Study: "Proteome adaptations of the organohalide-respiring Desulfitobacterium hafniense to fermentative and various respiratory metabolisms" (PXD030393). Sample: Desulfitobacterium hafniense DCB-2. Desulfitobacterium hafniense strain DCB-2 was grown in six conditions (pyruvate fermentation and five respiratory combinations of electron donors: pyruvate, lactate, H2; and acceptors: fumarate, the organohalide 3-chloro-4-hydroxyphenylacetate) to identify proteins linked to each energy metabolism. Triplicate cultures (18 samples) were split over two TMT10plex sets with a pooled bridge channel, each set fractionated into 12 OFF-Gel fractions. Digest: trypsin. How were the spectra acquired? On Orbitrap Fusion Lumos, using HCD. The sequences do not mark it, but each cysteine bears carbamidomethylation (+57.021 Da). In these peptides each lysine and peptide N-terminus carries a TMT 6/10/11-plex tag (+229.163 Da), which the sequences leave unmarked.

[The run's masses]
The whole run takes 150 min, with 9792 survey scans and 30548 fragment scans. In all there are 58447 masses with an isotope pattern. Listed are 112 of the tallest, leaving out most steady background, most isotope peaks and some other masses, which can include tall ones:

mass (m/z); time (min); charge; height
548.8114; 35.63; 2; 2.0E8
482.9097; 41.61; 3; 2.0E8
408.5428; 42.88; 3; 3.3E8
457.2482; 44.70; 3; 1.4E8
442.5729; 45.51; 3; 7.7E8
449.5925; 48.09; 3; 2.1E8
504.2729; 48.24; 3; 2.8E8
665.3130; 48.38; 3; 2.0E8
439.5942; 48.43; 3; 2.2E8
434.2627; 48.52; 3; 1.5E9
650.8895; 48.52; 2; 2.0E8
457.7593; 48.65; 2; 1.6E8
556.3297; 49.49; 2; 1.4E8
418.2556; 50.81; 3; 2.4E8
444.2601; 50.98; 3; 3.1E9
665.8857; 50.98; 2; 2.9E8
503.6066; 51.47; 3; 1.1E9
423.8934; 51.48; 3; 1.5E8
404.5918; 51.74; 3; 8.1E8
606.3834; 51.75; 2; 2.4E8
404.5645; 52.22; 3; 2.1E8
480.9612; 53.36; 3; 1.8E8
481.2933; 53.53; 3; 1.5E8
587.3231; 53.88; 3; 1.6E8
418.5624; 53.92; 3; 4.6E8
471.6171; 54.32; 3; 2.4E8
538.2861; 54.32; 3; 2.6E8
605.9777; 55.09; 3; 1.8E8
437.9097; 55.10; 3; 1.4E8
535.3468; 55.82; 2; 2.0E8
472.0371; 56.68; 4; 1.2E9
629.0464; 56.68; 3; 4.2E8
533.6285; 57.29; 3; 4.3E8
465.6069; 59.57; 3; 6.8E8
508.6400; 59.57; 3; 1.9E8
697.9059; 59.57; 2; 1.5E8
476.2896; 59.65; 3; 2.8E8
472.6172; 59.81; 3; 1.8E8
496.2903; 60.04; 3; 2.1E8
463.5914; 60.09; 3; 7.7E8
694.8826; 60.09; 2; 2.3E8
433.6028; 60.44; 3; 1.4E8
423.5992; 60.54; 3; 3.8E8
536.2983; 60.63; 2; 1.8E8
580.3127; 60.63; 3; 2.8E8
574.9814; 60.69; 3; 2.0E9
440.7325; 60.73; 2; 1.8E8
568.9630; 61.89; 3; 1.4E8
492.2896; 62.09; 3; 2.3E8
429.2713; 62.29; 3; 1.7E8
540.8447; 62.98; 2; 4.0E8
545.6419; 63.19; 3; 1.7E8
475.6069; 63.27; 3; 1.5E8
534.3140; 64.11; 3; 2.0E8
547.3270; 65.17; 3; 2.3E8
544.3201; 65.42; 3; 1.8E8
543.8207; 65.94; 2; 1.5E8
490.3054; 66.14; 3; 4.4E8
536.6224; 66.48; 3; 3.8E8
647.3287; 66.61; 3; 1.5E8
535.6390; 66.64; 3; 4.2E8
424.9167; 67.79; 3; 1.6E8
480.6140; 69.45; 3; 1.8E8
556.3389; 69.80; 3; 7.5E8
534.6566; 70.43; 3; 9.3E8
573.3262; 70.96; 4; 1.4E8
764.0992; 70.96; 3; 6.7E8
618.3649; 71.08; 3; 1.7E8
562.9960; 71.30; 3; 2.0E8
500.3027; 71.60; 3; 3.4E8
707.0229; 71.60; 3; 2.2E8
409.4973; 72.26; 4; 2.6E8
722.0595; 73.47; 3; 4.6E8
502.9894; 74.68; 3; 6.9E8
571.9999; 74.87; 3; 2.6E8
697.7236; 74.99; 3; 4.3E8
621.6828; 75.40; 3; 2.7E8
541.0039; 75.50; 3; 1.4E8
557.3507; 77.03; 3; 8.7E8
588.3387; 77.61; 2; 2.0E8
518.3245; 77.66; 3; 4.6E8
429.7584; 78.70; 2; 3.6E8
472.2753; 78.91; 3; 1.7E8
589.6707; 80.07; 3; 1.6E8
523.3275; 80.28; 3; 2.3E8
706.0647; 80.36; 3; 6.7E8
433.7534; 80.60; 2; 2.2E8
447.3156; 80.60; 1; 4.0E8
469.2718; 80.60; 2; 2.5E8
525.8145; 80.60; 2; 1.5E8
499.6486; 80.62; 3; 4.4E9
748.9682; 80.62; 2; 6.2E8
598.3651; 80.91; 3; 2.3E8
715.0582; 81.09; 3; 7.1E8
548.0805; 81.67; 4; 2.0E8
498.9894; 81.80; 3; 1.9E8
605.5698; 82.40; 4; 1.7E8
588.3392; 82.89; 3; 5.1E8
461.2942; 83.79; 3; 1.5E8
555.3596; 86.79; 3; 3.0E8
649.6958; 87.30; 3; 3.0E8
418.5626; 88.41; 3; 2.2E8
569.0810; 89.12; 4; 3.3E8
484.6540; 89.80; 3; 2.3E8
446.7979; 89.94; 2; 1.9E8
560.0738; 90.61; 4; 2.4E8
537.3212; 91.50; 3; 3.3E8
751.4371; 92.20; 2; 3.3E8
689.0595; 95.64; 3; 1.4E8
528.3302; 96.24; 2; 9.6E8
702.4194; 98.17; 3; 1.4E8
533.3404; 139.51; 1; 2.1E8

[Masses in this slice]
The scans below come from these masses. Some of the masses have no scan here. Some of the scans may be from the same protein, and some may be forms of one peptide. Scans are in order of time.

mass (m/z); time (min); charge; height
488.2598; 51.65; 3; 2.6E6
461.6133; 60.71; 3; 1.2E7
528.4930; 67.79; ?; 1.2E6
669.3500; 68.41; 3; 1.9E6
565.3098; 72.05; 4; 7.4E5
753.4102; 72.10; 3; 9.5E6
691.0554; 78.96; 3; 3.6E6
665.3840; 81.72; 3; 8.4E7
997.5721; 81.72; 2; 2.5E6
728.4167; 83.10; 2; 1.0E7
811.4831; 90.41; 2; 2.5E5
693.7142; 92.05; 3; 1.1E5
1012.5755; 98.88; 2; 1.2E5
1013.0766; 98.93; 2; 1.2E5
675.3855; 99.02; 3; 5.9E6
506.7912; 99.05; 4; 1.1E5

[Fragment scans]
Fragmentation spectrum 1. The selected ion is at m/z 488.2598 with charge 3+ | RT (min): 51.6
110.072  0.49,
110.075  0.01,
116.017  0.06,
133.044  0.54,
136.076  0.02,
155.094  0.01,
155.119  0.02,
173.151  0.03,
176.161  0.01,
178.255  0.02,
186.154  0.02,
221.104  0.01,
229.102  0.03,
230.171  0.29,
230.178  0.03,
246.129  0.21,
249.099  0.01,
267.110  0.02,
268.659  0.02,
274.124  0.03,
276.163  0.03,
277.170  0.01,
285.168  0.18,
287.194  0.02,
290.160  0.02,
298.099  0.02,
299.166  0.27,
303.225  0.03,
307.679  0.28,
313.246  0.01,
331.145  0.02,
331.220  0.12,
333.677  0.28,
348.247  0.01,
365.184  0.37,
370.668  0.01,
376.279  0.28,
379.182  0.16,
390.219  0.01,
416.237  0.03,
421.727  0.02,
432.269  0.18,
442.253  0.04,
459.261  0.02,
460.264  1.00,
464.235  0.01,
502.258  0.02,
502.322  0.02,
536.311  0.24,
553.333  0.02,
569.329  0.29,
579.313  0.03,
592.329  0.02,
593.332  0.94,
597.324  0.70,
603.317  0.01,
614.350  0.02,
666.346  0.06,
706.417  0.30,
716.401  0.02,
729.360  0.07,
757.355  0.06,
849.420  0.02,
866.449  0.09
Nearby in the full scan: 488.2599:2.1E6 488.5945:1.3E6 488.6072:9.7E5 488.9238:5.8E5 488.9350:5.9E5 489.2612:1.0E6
Peptide candidates: {"TEHCLGCK": "99%"}
Source protein: 4Fe-4S ferredoxin iron-sulfur binding domain protein (Dhaf_0881, B8FX58)
Explained peaks: 376.279 -> y1, 536.311 -> y2, 268.659 -> y2++, 593.332 -> y3, 706.417 -> y4, 866.449 -> y5, 502.258 -> y6++, 331.220 -> b1, 460.264 -> b2, 597.324 -> b3, 299.166 -> b3++, 757.355 -> b4, 379.182 -> b4++, 464.235 -> b6++, 849.420 -> y5-NH3, 442.253 -> b2-H2O, 579.313 -> b3-H2O, 290.160 -> b3-H2O++, 303.225 -> a1, 432.269 -> a2, 569.329 -> a3, 729.360 -> a4, 246.129 -> CL-CO internal, 249.099 -> EH-H2O internal, 267.110 -> EH internal, 274.124 -> CL internal, 298.099 -> HC internal, 331.145 -> CLG internal, 110.072 -> immonium H, 133.044 -> immonium C(cam), 230.171 -> intact tag

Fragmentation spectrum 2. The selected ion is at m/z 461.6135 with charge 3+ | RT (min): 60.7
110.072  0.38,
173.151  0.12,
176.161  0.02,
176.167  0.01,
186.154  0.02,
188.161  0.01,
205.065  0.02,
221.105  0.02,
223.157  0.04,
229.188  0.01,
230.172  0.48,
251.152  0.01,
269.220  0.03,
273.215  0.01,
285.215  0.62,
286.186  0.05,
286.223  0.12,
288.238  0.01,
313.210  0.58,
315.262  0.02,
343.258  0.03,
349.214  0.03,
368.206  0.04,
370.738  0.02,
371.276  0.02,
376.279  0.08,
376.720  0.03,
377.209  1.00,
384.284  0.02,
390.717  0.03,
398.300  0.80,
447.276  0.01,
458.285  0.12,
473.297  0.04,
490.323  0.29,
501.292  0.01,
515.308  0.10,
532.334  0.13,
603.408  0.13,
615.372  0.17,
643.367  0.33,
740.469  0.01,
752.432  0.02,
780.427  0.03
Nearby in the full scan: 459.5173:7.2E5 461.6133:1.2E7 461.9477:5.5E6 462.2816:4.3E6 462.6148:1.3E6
Peptide candidates: {"LDGQHINK": "99%"}
Source protein: GCN5-related N-acetyltransferase (Dhaf_2448, B8FU62)
Explained peaks: 376.279 -> y1, 490.323 -> y2, 603.408 -> y3, 740.469 -> y4, 370.738 -> y4++, 343.258 -> b1, 458.285 -> b2, 515.308 -> b3, 643.367 -> b4, 780.427 -> b5, 390.717 -> b5++, 473.297 -> y2-NH3, 315.262 -> a1, 615.372 -> a4, 752.432 -> a5, 110.072 -> immonium H, 230.172 -> intact tag

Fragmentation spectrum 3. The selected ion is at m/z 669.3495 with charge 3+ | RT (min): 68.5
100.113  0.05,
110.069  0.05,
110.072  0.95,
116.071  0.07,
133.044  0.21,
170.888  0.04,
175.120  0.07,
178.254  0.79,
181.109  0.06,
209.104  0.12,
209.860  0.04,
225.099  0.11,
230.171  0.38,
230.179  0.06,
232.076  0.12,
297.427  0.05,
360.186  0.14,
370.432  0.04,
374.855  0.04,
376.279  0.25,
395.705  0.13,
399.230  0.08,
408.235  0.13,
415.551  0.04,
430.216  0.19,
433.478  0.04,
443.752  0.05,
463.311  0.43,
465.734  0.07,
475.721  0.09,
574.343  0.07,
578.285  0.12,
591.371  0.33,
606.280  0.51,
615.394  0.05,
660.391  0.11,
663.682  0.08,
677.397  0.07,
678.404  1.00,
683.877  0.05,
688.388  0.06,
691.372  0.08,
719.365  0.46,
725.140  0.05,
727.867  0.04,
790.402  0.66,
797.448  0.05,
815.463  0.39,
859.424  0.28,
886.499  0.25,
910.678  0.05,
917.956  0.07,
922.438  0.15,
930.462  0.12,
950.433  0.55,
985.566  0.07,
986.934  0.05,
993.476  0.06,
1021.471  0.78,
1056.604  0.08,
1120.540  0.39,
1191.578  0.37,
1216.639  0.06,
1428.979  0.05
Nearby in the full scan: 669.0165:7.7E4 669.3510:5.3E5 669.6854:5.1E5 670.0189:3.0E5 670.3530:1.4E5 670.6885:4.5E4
Peptide candidates: {"SCELACAVAHSQSK": "99%"}
Source protein: 4Fe-4S ferredoxin iron-sulfur binding domain protein (Dhaf_0881, B8FX58)
Explained peaks: 376.279 -> y1, 463.311 -> y2, 591.371 -> y3, 678.404 -> y4, 815.463 -> y5, 408.235 -> y5++, 886.499 -> y6, 443.752 -> y6++, 985.566 -> y7, 1056.604 -> y8, 1216.639 -> y9, 606.280 -> b3, 719.365 -> b4, 790.402 -> b5, 950.433 -> b6, 1021.471 -> b7, 1120.540 -> b8, 1191.578 -> b9, 574.343 -> y3-NH3, 660.391 -> y4-H2O, 797.448 -> y5-H2O, 399.230 -> y5-H2O++, 578.285 -> a3, 691.372 -> a4, 922.438 -> a6, 993.476 -> a7, 181.109 -> AH-CO internal, 209.104 -> AH internal, 225.099 -> HS internal, 232.076 -> AC internal, 110.072 -> immonium H, 133.044 -> immonium C(cam), 230.171 -> intact tag

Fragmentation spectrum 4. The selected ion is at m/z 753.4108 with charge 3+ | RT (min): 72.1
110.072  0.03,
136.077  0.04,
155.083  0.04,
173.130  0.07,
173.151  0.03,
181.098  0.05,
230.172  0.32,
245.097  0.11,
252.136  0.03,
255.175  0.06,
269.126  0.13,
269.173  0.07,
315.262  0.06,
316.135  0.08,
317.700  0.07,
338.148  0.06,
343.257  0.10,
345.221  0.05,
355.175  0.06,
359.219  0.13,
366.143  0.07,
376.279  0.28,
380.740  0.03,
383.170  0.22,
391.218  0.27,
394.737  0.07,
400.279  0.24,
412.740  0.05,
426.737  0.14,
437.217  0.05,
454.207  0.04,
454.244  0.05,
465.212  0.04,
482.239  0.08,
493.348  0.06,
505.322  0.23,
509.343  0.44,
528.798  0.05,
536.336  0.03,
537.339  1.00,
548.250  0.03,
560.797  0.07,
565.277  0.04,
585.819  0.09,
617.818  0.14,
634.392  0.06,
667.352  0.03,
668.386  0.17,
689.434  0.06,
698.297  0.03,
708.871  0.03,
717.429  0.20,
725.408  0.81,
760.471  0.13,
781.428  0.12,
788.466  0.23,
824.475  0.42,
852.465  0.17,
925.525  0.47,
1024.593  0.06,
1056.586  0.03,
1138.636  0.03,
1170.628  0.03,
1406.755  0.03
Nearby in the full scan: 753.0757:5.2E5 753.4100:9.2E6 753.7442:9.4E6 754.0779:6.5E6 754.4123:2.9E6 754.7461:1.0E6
Peptide candidates: {"LGHPM[Oxidation]APGNNVTVGYEK": "99%"}
Source protein: TRAP dicarboxylate transporter, DctP subunit (Dhaf_0368, B8G1R2)
Explained peaks: 376.279 -> y1, 505.322 -> y2, 668.386 -> y3, 725.408 -> y4, 824.475 -> y5, 412.740 -> y5++, 925.525 -> y6, 1024.593 -> y7, 1138.636 -> y8, 1406.755 -> y11, 343.257 -> b1, 400.279 -> b2, 537.339 -> b3, 269.173 -> b3++, 634.392 -> b4, 317.700 -> b4++, 781.428 -> b5, 391.218 -> b5++, 852.465 -> b6, 426.737 -> b6++, 560.797 -> b9++, 617.818 -> b10++, 667.352 -> b11++, 717.429 -> b5-CH4SO, 788.466 -> b6-CH4SO, 1056.586 -> b9-CH4SO, 1170.628 -> b10-CH4SO, 708.871 -> b12-H2O++, 315.262 -> a1, 509.343 -> a3, 155.083 -> PG internal, 245.097 -> PM[Oxidation] internal, 269.126 -> PGN internal, 316.135 -> PM[Oxidation]A internal, 383.170 -> PGNN internal, 482.239 -> PGNNV internal, 110.072 -> immonium H, 136.077 -> immonium Y, 230.172 -> intact tag

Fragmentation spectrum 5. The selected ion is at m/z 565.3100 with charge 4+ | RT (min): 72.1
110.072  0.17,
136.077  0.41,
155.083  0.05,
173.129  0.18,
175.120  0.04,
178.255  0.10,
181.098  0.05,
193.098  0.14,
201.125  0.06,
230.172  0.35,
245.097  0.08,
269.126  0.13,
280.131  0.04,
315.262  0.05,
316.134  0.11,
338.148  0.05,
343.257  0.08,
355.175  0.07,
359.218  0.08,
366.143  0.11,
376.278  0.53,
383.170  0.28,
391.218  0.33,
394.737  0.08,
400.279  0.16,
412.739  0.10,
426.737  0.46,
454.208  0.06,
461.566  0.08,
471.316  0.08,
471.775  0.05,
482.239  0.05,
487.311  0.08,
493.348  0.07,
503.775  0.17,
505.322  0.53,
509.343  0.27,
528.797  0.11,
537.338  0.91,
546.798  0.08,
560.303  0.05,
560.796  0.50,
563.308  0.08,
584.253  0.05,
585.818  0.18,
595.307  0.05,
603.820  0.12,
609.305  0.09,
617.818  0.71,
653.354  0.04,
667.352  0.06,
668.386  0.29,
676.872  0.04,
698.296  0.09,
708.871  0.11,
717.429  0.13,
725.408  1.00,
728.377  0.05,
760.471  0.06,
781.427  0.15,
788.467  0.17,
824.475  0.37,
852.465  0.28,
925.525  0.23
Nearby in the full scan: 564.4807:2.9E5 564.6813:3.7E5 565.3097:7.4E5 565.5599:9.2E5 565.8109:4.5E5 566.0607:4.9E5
Same neutral mass as scan 4, at another charge and at about the same time. The peaks in common include that scan's b11++, y1, y2, y3, y4, y5, y5++ and y6.
Peptide candidates: {"LGHPM[Oxidation]APGNNVTVGYEK": "99%"}
Source protein: TRAP dicarboxylate transporter, DctP subunit (Dhaf_0368, B8G1R2)
Explained peaks: 376.278 -> y1, 505.322 -> y2, 668.386 -> y3, 725.408 -> y4, 824.475 -> y5, 412.739 -> y5++, 925.525 -> y6, 343.257 -> b1, 400.279 -> b2, 537.338 -> b3, 781.427 -> b5, 391.218 -> b5++, 852.465 -> b6, 426.737 -> b6++, 503.775 -> b8++, 560.796 -> b9++, 617.818 -> b10++, 667.352 -> b11++, 487.311 -> y2-H2O, 717.429 -> b5-CH4SO, 788.467 -> b6-CH4SO, 609.305 -> b10-NH3++, 708.871 -> b12-H2O++, 315.262 -> a1, 509.343 -> a3, 155.083 -> PG internal, 173.129 -> VT-CO internal, 201.125 -> VT internal, 245.097 -> PM[Oxidation] internal, 269.126 -> PGN internal, 316.134 -> PM[Oxidation]A internal, 383.170 -> PGNN internal, 482.239 -> PGNNV internal, 584.253 -> PM[Oxidation]APGN internal, 110.072 -> immonium H, 136.077 -> immonium Y, 230.172 -> intact tag

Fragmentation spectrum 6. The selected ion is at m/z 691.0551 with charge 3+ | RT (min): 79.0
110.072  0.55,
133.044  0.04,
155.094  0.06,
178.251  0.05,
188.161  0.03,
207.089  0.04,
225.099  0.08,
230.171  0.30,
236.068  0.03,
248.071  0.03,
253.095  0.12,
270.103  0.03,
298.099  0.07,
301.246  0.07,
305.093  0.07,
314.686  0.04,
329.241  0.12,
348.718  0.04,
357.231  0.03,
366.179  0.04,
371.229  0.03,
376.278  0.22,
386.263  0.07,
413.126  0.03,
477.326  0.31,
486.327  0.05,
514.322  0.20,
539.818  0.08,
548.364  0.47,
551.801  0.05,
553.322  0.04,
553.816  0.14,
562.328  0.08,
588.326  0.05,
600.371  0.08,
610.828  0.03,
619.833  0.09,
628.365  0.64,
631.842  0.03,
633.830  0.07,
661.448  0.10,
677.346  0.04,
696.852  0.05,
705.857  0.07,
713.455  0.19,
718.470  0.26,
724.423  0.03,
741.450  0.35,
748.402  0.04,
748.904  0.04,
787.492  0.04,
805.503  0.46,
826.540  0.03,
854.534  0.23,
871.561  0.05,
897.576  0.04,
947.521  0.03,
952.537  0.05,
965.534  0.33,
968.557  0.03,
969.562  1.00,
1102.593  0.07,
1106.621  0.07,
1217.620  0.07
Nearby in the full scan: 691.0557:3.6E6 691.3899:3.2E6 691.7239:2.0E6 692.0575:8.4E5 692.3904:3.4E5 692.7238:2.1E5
Peptide candidates: {"VGQNILDHCSGIATK": "99%"}
Source protein: Putative pyrophosphorylase ModD (Dhaf_2229, B8FSQ1)
Explained peaks: 376.278 -> y1, 477.326 -> y2, 548.364 -> y3, 661.448 -> y4, 718.470 -> y5, 805.503 -> y6, 965.534 -> y7, 1102.593 -> y8, 551.801 -> y8++, 1217.620 -> y9, 329.241 -> b1, 386.263 -> b2, 514.322 -> b3, 628.365 -> b4, 741.450 -> b5, 854.534 -> b6, 969.562 -> b7, 1106.621 -> b8, 553.816 -> b8++, 633.830 -> b9++, 677.346 -> b10++, 705.857 -> b11++, 787.492 -> y6-H2O, 947.521 -> y7-H2O, 724.423 -> b5-NH3, 952.537 -> b7-NH3, 696.852 -> b11-H2O++, 301.246 -> a1, 486.327 -> a3, 600.371 -> a4, 713.455 -> a5, 826.540 -> a6, 225.099 -> DH-CO internal, 248.071 -> CS internal, 253.095 -> DH internal, 270.103 -> HC-CO internal, 298.099 -> HC internal, 305.093 -> CSG internal, 366.179 -> LDH internal, 413.126 -> DHC internal, 110.072 -> immonium H, 133.044 -> immonium C(cam), 230.171 -> intact tag

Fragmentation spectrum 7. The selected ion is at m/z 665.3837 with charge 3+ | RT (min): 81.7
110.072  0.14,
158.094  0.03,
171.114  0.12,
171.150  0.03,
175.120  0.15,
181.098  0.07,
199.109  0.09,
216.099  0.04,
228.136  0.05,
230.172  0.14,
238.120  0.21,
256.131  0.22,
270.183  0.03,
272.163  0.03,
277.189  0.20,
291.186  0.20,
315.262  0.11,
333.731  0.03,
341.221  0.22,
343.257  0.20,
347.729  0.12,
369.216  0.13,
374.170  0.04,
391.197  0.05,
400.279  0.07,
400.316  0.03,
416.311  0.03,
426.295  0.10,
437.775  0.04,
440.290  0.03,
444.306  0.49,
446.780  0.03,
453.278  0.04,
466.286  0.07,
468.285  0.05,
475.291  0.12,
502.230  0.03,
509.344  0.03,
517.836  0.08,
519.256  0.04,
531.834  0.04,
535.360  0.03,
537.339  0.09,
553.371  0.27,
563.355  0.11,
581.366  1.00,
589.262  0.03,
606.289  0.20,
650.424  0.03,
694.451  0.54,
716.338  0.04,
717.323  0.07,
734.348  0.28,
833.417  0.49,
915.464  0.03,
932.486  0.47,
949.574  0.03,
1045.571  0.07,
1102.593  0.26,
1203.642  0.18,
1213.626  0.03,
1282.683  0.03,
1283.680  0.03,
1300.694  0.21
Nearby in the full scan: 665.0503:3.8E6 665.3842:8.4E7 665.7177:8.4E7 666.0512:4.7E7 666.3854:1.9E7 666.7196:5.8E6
Peptide candidates: {"ITHLPTGIVVQSQSER": "99%"}
Source protein: Peptide chain release factor 2 (prfB, B8FYY9)
Explained peaks: 175.120 -> y1, 391.197 -> y3, 519.256 -> y4, 606.289 -> y5, 734.348 -> y6, 833.417 -> y7, 932.486 -> y8, 1045.571 -> y9, 1102.593 -> y10, 1203.642 -> y11, 1300.694 -> y12, 343.257 -> b1, 444.306 -> b2, 581.366 -> b3, 291.186 -> b3++, 694.451 -> b4, 347.729 -> b4++, 446.780 -> b6++, 949.574 -> b7, 475.291 -> b7++, 531.834 -> b8++, 158.094 -> y1-NH3, 374.170 -> y3-NH3, 502.230 -> y4-NH3, 589.262 -> y5-NH3, 716.338 -> y6-H2O, 717.323 -> y6-NH3, 915.464 -> y8-NH3, 1282.683 -> y12-H2O, 1283.680 -> y12-NH3, 426.295 -> b2-H2O, 563.355 -> b3-H2O, 437.775 -> b6-H2O++, 466.286 -> b7-H2O++, 315.262 -> a1, 416.311 -> a2, 553.371 -> a3, 171.114 -> GI internal, 181.098 -> PT-H2O internal, 199.109 -> PT internal, 216.099 -> QS internal, 228.136 -> VQ internal, 238.120 -> PTG-H2O internal, 256.131 -> PTG internal, 270.183 -> GIV internal, 272.163 -> TGI internal, 369.216 -> LPTG internal, 440.290 -> IVVQ internal, 468.285 -> PTGIV internal, 110.072 -> immonium H, 230.172 -> intact tag

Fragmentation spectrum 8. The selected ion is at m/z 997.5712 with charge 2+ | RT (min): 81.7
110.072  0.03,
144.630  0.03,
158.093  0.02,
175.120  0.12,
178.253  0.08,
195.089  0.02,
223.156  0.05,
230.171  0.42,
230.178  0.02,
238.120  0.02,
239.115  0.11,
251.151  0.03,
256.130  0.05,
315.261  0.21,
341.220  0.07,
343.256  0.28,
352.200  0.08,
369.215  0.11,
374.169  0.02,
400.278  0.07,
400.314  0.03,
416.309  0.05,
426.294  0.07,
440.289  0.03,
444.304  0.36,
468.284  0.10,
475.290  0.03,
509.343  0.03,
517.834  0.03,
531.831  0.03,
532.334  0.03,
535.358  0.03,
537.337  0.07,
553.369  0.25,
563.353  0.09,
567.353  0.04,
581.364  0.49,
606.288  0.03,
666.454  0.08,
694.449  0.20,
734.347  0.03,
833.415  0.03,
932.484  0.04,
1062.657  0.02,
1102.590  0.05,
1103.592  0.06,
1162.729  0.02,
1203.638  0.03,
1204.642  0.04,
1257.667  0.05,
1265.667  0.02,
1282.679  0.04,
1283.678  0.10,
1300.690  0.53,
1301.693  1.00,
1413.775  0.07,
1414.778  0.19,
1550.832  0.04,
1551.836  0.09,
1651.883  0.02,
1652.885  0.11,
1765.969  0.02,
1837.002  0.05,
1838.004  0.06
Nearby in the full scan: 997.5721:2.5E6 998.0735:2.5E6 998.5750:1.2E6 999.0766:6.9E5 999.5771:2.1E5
The same neutral mass as scan 7, in a different charge state and at about the same time. Shared peaks include that scan's y1, y5, y6, y7, y8, y10, y11 and y12.
Peptide candidates: {"ITHLPTGIVVQSQSER": "99%"}
Source protein: Peptide chain release factor 2 (prfB, B8FYY9)
Explained peaks: 175.120 -> y1, 606.288 -> y5, 734.347 -> y6, 833.415 -> y7, 932.484 -> y8, 1102.590 -> y10, 1203.638 -> y11, 1300.690 -> y12, 1413.775 -> y13, 1550.832 -> y14, 1651.883 -> y15, 343.256 -> b1, 444.304 -> b2, 581.364 -> b3, 694.449 -> b4, 1062.657 -> b8, 531.831 -> b8++, 158.093 -> y1-NH3, 374.169 -> y3-NH3, 1282.679 -> y12-H2O, 426.294 -> b2-H2O, 563.353 -> b3-H2O, 315.261 -> a1, 416.309 -> a2, 553.369 -> a3, 666.454 -> a4, 223.156 -> HL-CO internal, 238.120 -> PTG-H2O internal, 239.115 -> TH internal, 251.151 -> HL internal, 256.130 -> PTG internal, 352.200 -> THL internal, 369.215 -> LPTG internal, 440.289 -> IVVQ internal, 468.284 -> PTGIV internal, 567.353 -> PTGIVV internal, 110.072 -> immonium H, 230.171 -> intact tag, 532.334 -> b8++ iso1, 1103.592 -> y10 iso1, 1204.642 -> y11 iso1

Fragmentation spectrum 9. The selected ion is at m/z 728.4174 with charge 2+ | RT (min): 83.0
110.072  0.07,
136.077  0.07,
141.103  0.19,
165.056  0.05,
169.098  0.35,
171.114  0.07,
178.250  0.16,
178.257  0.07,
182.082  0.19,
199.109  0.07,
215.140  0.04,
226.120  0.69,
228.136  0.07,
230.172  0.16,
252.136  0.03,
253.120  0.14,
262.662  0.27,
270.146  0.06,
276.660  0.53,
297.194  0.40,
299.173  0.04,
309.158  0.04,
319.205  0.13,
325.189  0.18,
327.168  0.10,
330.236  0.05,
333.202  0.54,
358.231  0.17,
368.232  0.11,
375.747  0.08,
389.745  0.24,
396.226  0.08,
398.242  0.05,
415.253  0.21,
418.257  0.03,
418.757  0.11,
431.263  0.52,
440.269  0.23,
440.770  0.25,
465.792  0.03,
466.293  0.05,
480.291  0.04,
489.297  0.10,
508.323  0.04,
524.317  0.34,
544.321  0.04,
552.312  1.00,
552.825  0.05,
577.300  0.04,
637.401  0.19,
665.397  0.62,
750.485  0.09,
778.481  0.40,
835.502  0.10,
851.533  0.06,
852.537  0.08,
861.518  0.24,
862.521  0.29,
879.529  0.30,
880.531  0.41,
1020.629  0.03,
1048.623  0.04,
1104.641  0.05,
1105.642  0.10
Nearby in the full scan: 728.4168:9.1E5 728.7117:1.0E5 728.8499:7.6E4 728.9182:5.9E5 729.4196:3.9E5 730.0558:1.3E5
Peptide candidates: {"QGHLLTPAGVAY": "99%"}
Source protein: PhoH-like protein (Dhaf_4280, B8FUL5)
Explained peaks: 182.082 -> y1, 253.120 -> y2, 577.300 -> y6, 358.231 -> b1, 415.253 -> b2, 552.312 -> b3, 665.397 -> b4, 778.481 -> b5, 879.529 -> b6, 440.269 -> b6++, 524.317 -> b8++, 1104.641 -> b9, 552.825 -> b9++, 861.518 -> b6-H2O, 431.263 -> b6-H2O++, 330.236 -> a1, 637.401 -> a4, 750.485 -> a5, 851.533 -> a6, 141.103 -> PA-CO internal, 169.098 -> PA internal, 171.114 -> VA internal, 199.109 -> TP internal, 215.140 -> LT internal, 226.120 -> PAG internal, 228.136 -> AGV internal, 252.136 -> TPA-H2O internal, 270.146 -> TPA internal, 299.173 -> AGVA internal, 325.189 -> PAGV internal, 327.168 -> TPAG internal, 396.226 -> PAGVA internal, 110.072 -> immonium H, 136.077 -> immonium Y, 230.172 -> intact tag, 440.770 -> b6++ iso1

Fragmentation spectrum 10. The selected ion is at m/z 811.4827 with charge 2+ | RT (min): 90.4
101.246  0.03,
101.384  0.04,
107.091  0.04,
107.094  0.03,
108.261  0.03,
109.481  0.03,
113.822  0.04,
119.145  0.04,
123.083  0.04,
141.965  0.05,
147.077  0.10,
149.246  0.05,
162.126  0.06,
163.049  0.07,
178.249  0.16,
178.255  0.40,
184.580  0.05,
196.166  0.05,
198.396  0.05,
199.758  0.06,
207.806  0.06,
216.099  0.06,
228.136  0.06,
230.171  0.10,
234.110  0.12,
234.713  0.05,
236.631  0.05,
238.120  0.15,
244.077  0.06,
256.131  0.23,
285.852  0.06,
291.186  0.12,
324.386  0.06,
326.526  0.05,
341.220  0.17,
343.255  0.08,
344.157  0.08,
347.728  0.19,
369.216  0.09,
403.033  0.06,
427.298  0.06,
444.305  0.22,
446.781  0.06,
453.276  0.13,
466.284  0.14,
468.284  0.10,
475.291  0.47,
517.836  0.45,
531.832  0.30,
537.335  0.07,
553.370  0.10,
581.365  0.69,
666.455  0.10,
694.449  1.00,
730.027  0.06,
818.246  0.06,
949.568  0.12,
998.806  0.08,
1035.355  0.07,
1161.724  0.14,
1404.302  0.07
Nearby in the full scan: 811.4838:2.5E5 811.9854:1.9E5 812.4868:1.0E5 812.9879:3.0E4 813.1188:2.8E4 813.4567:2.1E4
Against scan 8, the neutral mass is about 372.18 Da lighter. Shared peaks include that scan's b1, b2, b3, b4 and b8++. Shifted by that mass: scan 8's y5 to 234.110 (y2 here).
Peptide candidates: {"ITHLPTGIVVQSQ": "99%"}
Source protein: Peptide chain release factor 2 (prfB, B8FYY9)
Explained peaks: 147.077 -> y1, 234.110 -> y2, 343.255 -> b1, 444.305 -> b2, 581.365 -> b3, 694.449 -> b4, 446.781 -> b6++, 949.568 -> b7, 475.291 -> b7++, 531.832 -> b8++, 1161.724 -> b9, 216.099 -> y2-H2O, 344.157 -> y3-H2O, 466.284 -> b7-H2O++, 553.370 -> a3, 666.455 -> a4, 228.136 -> VQ internal, 238.120 -> PTG-H2O internal, 256.131 -> PTG internal, 369.216 -> LPTG internal, 468.284 -> PTGIV internal, 230.171 -> intact tag

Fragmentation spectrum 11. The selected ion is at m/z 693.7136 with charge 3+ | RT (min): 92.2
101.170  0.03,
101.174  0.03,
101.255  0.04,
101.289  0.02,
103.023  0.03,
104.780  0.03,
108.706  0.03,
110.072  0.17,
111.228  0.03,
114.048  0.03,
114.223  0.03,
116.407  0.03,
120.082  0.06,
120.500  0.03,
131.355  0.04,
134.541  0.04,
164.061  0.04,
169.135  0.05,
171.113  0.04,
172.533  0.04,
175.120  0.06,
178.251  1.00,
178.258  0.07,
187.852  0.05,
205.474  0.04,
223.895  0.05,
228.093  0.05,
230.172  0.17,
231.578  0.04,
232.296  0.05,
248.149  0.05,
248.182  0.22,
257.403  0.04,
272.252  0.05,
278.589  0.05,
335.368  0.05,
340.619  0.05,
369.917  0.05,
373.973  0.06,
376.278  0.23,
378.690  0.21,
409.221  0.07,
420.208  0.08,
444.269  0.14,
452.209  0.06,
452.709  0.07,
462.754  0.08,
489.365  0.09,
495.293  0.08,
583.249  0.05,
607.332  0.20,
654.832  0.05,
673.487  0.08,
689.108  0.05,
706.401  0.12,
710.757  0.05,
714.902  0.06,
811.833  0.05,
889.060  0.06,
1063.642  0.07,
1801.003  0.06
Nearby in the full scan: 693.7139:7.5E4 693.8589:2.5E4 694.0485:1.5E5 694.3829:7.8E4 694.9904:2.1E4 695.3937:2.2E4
Peptide candidates: {"QHM[Oxidation]NM[Oxidation]IGGFEALLK": "99%"}
Source protein: Putative pyrophosphorylase ModD (Dhaf_2229, B8FSQ1)
Explained peaks: 376.278 -> y1, 489.365 -> y2, 673.487 -> y4, 1063.642 -> y8, 495.293 -> b2, 248.149 -> b2++, 378.690 -> b4++, 452.209 -> b5++, 110.072 -> immonium H, 120.082 -> immonium F, 230.172 -> intact tag

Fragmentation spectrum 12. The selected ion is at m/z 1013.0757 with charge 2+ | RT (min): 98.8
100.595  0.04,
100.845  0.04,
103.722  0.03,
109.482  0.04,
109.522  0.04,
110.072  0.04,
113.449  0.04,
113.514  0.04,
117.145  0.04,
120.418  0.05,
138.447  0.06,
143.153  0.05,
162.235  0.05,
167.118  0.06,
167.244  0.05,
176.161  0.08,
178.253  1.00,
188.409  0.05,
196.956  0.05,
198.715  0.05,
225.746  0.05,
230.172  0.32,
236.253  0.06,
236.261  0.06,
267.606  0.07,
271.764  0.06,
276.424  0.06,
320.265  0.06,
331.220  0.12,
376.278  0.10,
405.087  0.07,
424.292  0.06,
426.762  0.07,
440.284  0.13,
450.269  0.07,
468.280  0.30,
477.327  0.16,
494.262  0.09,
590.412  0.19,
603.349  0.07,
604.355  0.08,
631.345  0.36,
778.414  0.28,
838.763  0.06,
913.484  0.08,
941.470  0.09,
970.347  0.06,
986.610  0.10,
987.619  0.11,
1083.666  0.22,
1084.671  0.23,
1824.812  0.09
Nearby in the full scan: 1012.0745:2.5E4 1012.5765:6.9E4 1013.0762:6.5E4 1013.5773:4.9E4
Peptide candidates: {"THYFYPPLADLTK picked at isotope +1": "99%"}
Source protein: Cytoplasmic chaperone TorD family protein (Dhaf_4691, B8FXT7)
Explained peaks: 376.278 -> y1, 477.327 -> y2, 590.412 -> y3, 986.610 -> y7, 1083.666 -> y8, 331.220 -> b1, 468.280 -> b2, 631.345 -> b3, 778.414 -> b4, 941.470 -> b5, 450.269 -> b2-H2O, 440.284 -> a2, 603.349 -> a3, 913.484 -> a5, 494.262 -> PPLAD internal, 110.072 -> immonium H, 230.172 -> intact tag, 604.355 -> a3 iso1, 987.619 -> y7 iso1, 1084.671 -> y8 iso1

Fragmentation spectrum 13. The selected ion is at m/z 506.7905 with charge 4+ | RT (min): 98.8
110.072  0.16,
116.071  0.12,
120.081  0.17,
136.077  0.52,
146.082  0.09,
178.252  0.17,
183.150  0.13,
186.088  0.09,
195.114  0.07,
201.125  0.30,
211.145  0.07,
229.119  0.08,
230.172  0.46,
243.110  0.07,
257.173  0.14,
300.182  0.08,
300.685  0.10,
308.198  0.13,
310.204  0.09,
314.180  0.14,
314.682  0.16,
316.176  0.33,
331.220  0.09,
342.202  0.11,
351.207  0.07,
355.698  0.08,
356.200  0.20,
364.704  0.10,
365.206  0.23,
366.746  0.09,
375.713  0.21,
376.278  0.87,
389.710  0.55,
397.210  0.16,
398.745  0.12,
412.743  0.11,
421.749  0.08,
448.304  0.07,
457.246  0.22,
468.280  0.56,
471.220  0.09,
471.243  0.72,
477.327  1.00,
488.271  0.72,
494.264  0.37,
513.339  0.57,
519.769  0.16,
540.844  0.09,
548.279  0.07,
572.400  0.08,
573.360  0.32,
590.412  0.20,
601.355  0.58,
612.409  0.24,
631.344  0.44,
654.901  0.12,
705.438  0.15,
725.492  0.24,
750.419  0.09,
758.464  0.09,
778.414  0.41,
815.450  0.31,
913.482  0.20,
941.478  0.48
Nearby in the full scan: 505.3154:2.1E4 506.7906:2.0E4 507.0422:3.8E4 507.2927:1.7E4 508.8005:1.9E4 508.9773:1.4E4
Peptide candidates: {"THYFYPPLADLTK": "99%"}
Source protein: Cytoplasmic chaperone TorD family protein (Dhaf_4691, B8FXT7)
Explained peaks: 376.278 -> y1, 477.327 -> y2, 590.412 -> y3, 705.438 -> y4, 331.220 -> b1, 468.280 -> b2, 631.344 -> b3, 316.176 -> b3++, 778.414 -> b4, 389.710 -> b4++, 941.478 -> b5, 471.243 -> b5++, 519.769 -> b6++, 572.400 -> y3-H2O, 758.464 -> y5-H2O, 750.419 -> a4, 913.482 -> a5, 183.150 -> PL-CO internal, 195.114 -> PP internal, 201.125 -> DL-CO internal, 211.145 -> PL internal, 229.119 -> DL internal, 308.198 -> PPL internal, 397.210 -> PLAD internal, 494.264 -> PPLAD internal, 110.072 -> immonium H, 120.081 -> immonium F, 136.077 -> immonium Y, 230.172 -> intact tag

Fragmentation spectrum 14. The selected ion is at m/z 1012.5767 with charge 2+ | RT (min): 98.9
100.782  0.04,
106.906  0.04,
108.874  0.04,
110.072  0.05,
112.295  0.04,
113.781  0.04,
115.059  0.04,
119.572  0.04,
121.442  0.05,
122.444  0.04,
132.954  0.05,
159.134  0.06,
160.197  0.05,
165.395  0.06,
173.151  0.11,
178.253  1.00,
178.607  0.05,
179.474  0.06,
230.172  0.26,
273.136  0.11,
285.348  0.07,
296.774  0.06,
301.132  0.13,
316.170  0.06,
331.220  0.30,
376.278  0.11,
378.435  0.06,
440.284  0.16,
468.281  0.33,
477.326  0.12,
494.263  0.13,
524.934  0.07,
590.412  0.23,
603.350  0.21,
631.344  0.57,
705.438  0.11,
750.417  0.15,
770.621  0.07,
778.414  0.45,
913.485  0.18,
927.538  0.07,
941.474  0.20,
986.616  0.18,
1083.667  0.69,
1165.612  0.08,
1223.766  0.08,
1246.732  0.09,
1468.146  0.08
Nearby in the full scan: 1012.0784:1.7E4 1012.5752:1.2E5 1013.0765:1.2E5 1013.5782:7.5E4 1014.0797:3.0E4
The same neutral mass as scan 13, at another charge and at about the same time. Shared peaks include scan 13's b2, b3, b4, b5, y1, y2, y3 and y4.
Peptide candidates: {"THYFYPPLADLTK": "99%"}
Source protein: Cytoplasmic chaperone TorD family protein (Dhaf_4691, B8FXT7)
Explained peaks: 376.278 -> y1, 477.326 -> y2, 590.412 -> y3, 705.438 -> y4, 986.616 -> y7, 1083.667 -> y8, 1246.732 -> y9, 331.220 -> b1, 468.281 -> b2, 631.344 -> b3, 778.414 -> b4, 941.474 -> b5, 440.284 -> a2, 603.350 -> a3, 750.417 -> a4, 913.485 -> a5, 273.136 -> HY-CO internal, 301.132 -> HY internal, 494.263 -> PPLAD internal, 110.072 -> immonium H, 230.172 -> intact tag

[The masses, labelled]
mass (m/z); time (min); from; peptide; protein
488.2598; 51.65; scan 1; TEHCLGCK; 4Fe-4S ferredoxin iron-sulfur binding domain protein (B8FX58)
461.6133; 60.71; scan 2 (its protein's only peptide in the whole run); LDGQHINK; GCN5-related N-acetyltransferase (B8FU62) (rests on one peptide)
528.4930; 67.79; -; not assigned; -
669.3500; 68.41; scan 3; SCELACAVAHSQSK; 4Fe-4S ferredoxin iron-sulfur binding domain protein (B8FX58)
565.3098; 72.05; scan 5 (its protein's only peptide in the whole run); LGHPM[Oxidation]APGNNVTVGYEK; TRAP dicarboxylate transporter, DctP subunit (B8G1R2) (rests on one peptide)
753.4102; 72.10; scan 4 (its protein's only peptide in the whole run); LGHPM[Oxidation]APGNNVTVGYEK; TRAP dicarboxylate transporter, DctP subunit (B8G1R2) (rests on one peptide)
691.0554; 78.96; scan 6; VGQNILDHCSGIATK; Putative pyrophosphorylase ModD (B8FSQ1)
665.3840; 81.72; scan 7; ITHLPTGIVVQSQSER; prfB
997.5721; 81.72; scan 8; ITHLPTGIVVQSQSER; prfB
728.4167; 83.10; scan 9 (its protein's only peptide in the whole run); QGHLLTPAGVAY; PhoH-like protein (B8FUL5) (rests on one peptide)
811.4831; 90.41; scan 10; ITHLPTGIVVQSQ; prfB
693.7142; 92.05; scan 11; QHM[Oxidation]NM[Oxidation]IGGFEALLK; Putative pyrophosphorylase ModD (B8FSQ1)
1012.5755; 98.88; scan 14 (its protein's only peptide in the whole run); THYFYPPLADLTK; Cytoplasmic chaperone TorD family protein (B8FXT7) (rests on one peptide)
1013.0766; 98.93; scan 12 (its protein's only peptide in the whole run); THYFYPPLADLTK picked at isotope +1; Cytoplasmic chaperone TorD family protein (B8FXT7) (rests on one peptide)
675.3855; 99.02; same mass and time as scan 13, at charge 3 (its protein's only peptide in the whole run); THYFYPPLADLTK; Cytoplasmic chaperone TorD family protein (B8FXT7) (rests on one peptide)
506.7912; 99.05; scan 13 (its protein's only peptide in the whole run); THYFYPPLADLTK; Cytoplasmic chaperone TorD family protein (B8FXT7) (rests on one peptide)

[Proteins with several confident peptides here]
- Scans 1 and 3: 2 peptides of 4Fe-4S ferredoxin iron-sulfur binding domain protein (Dhaf_0881, B8FX58). These scans cover residues 8-29 of its 166 residues.
- Scans 6 and 11: 2 peptides of Putative pyrophosphorylase ModD (Dhaf_2229, B8FSQ1). These scans cover residues 95-109 and 165-178 of its 285 residues.
- Scans 7, 8 and 10: 2 peptides of Peptide chain release factor 2 (prfB, B8FYY9). These scans cover residues 262-277 of its 368 residues.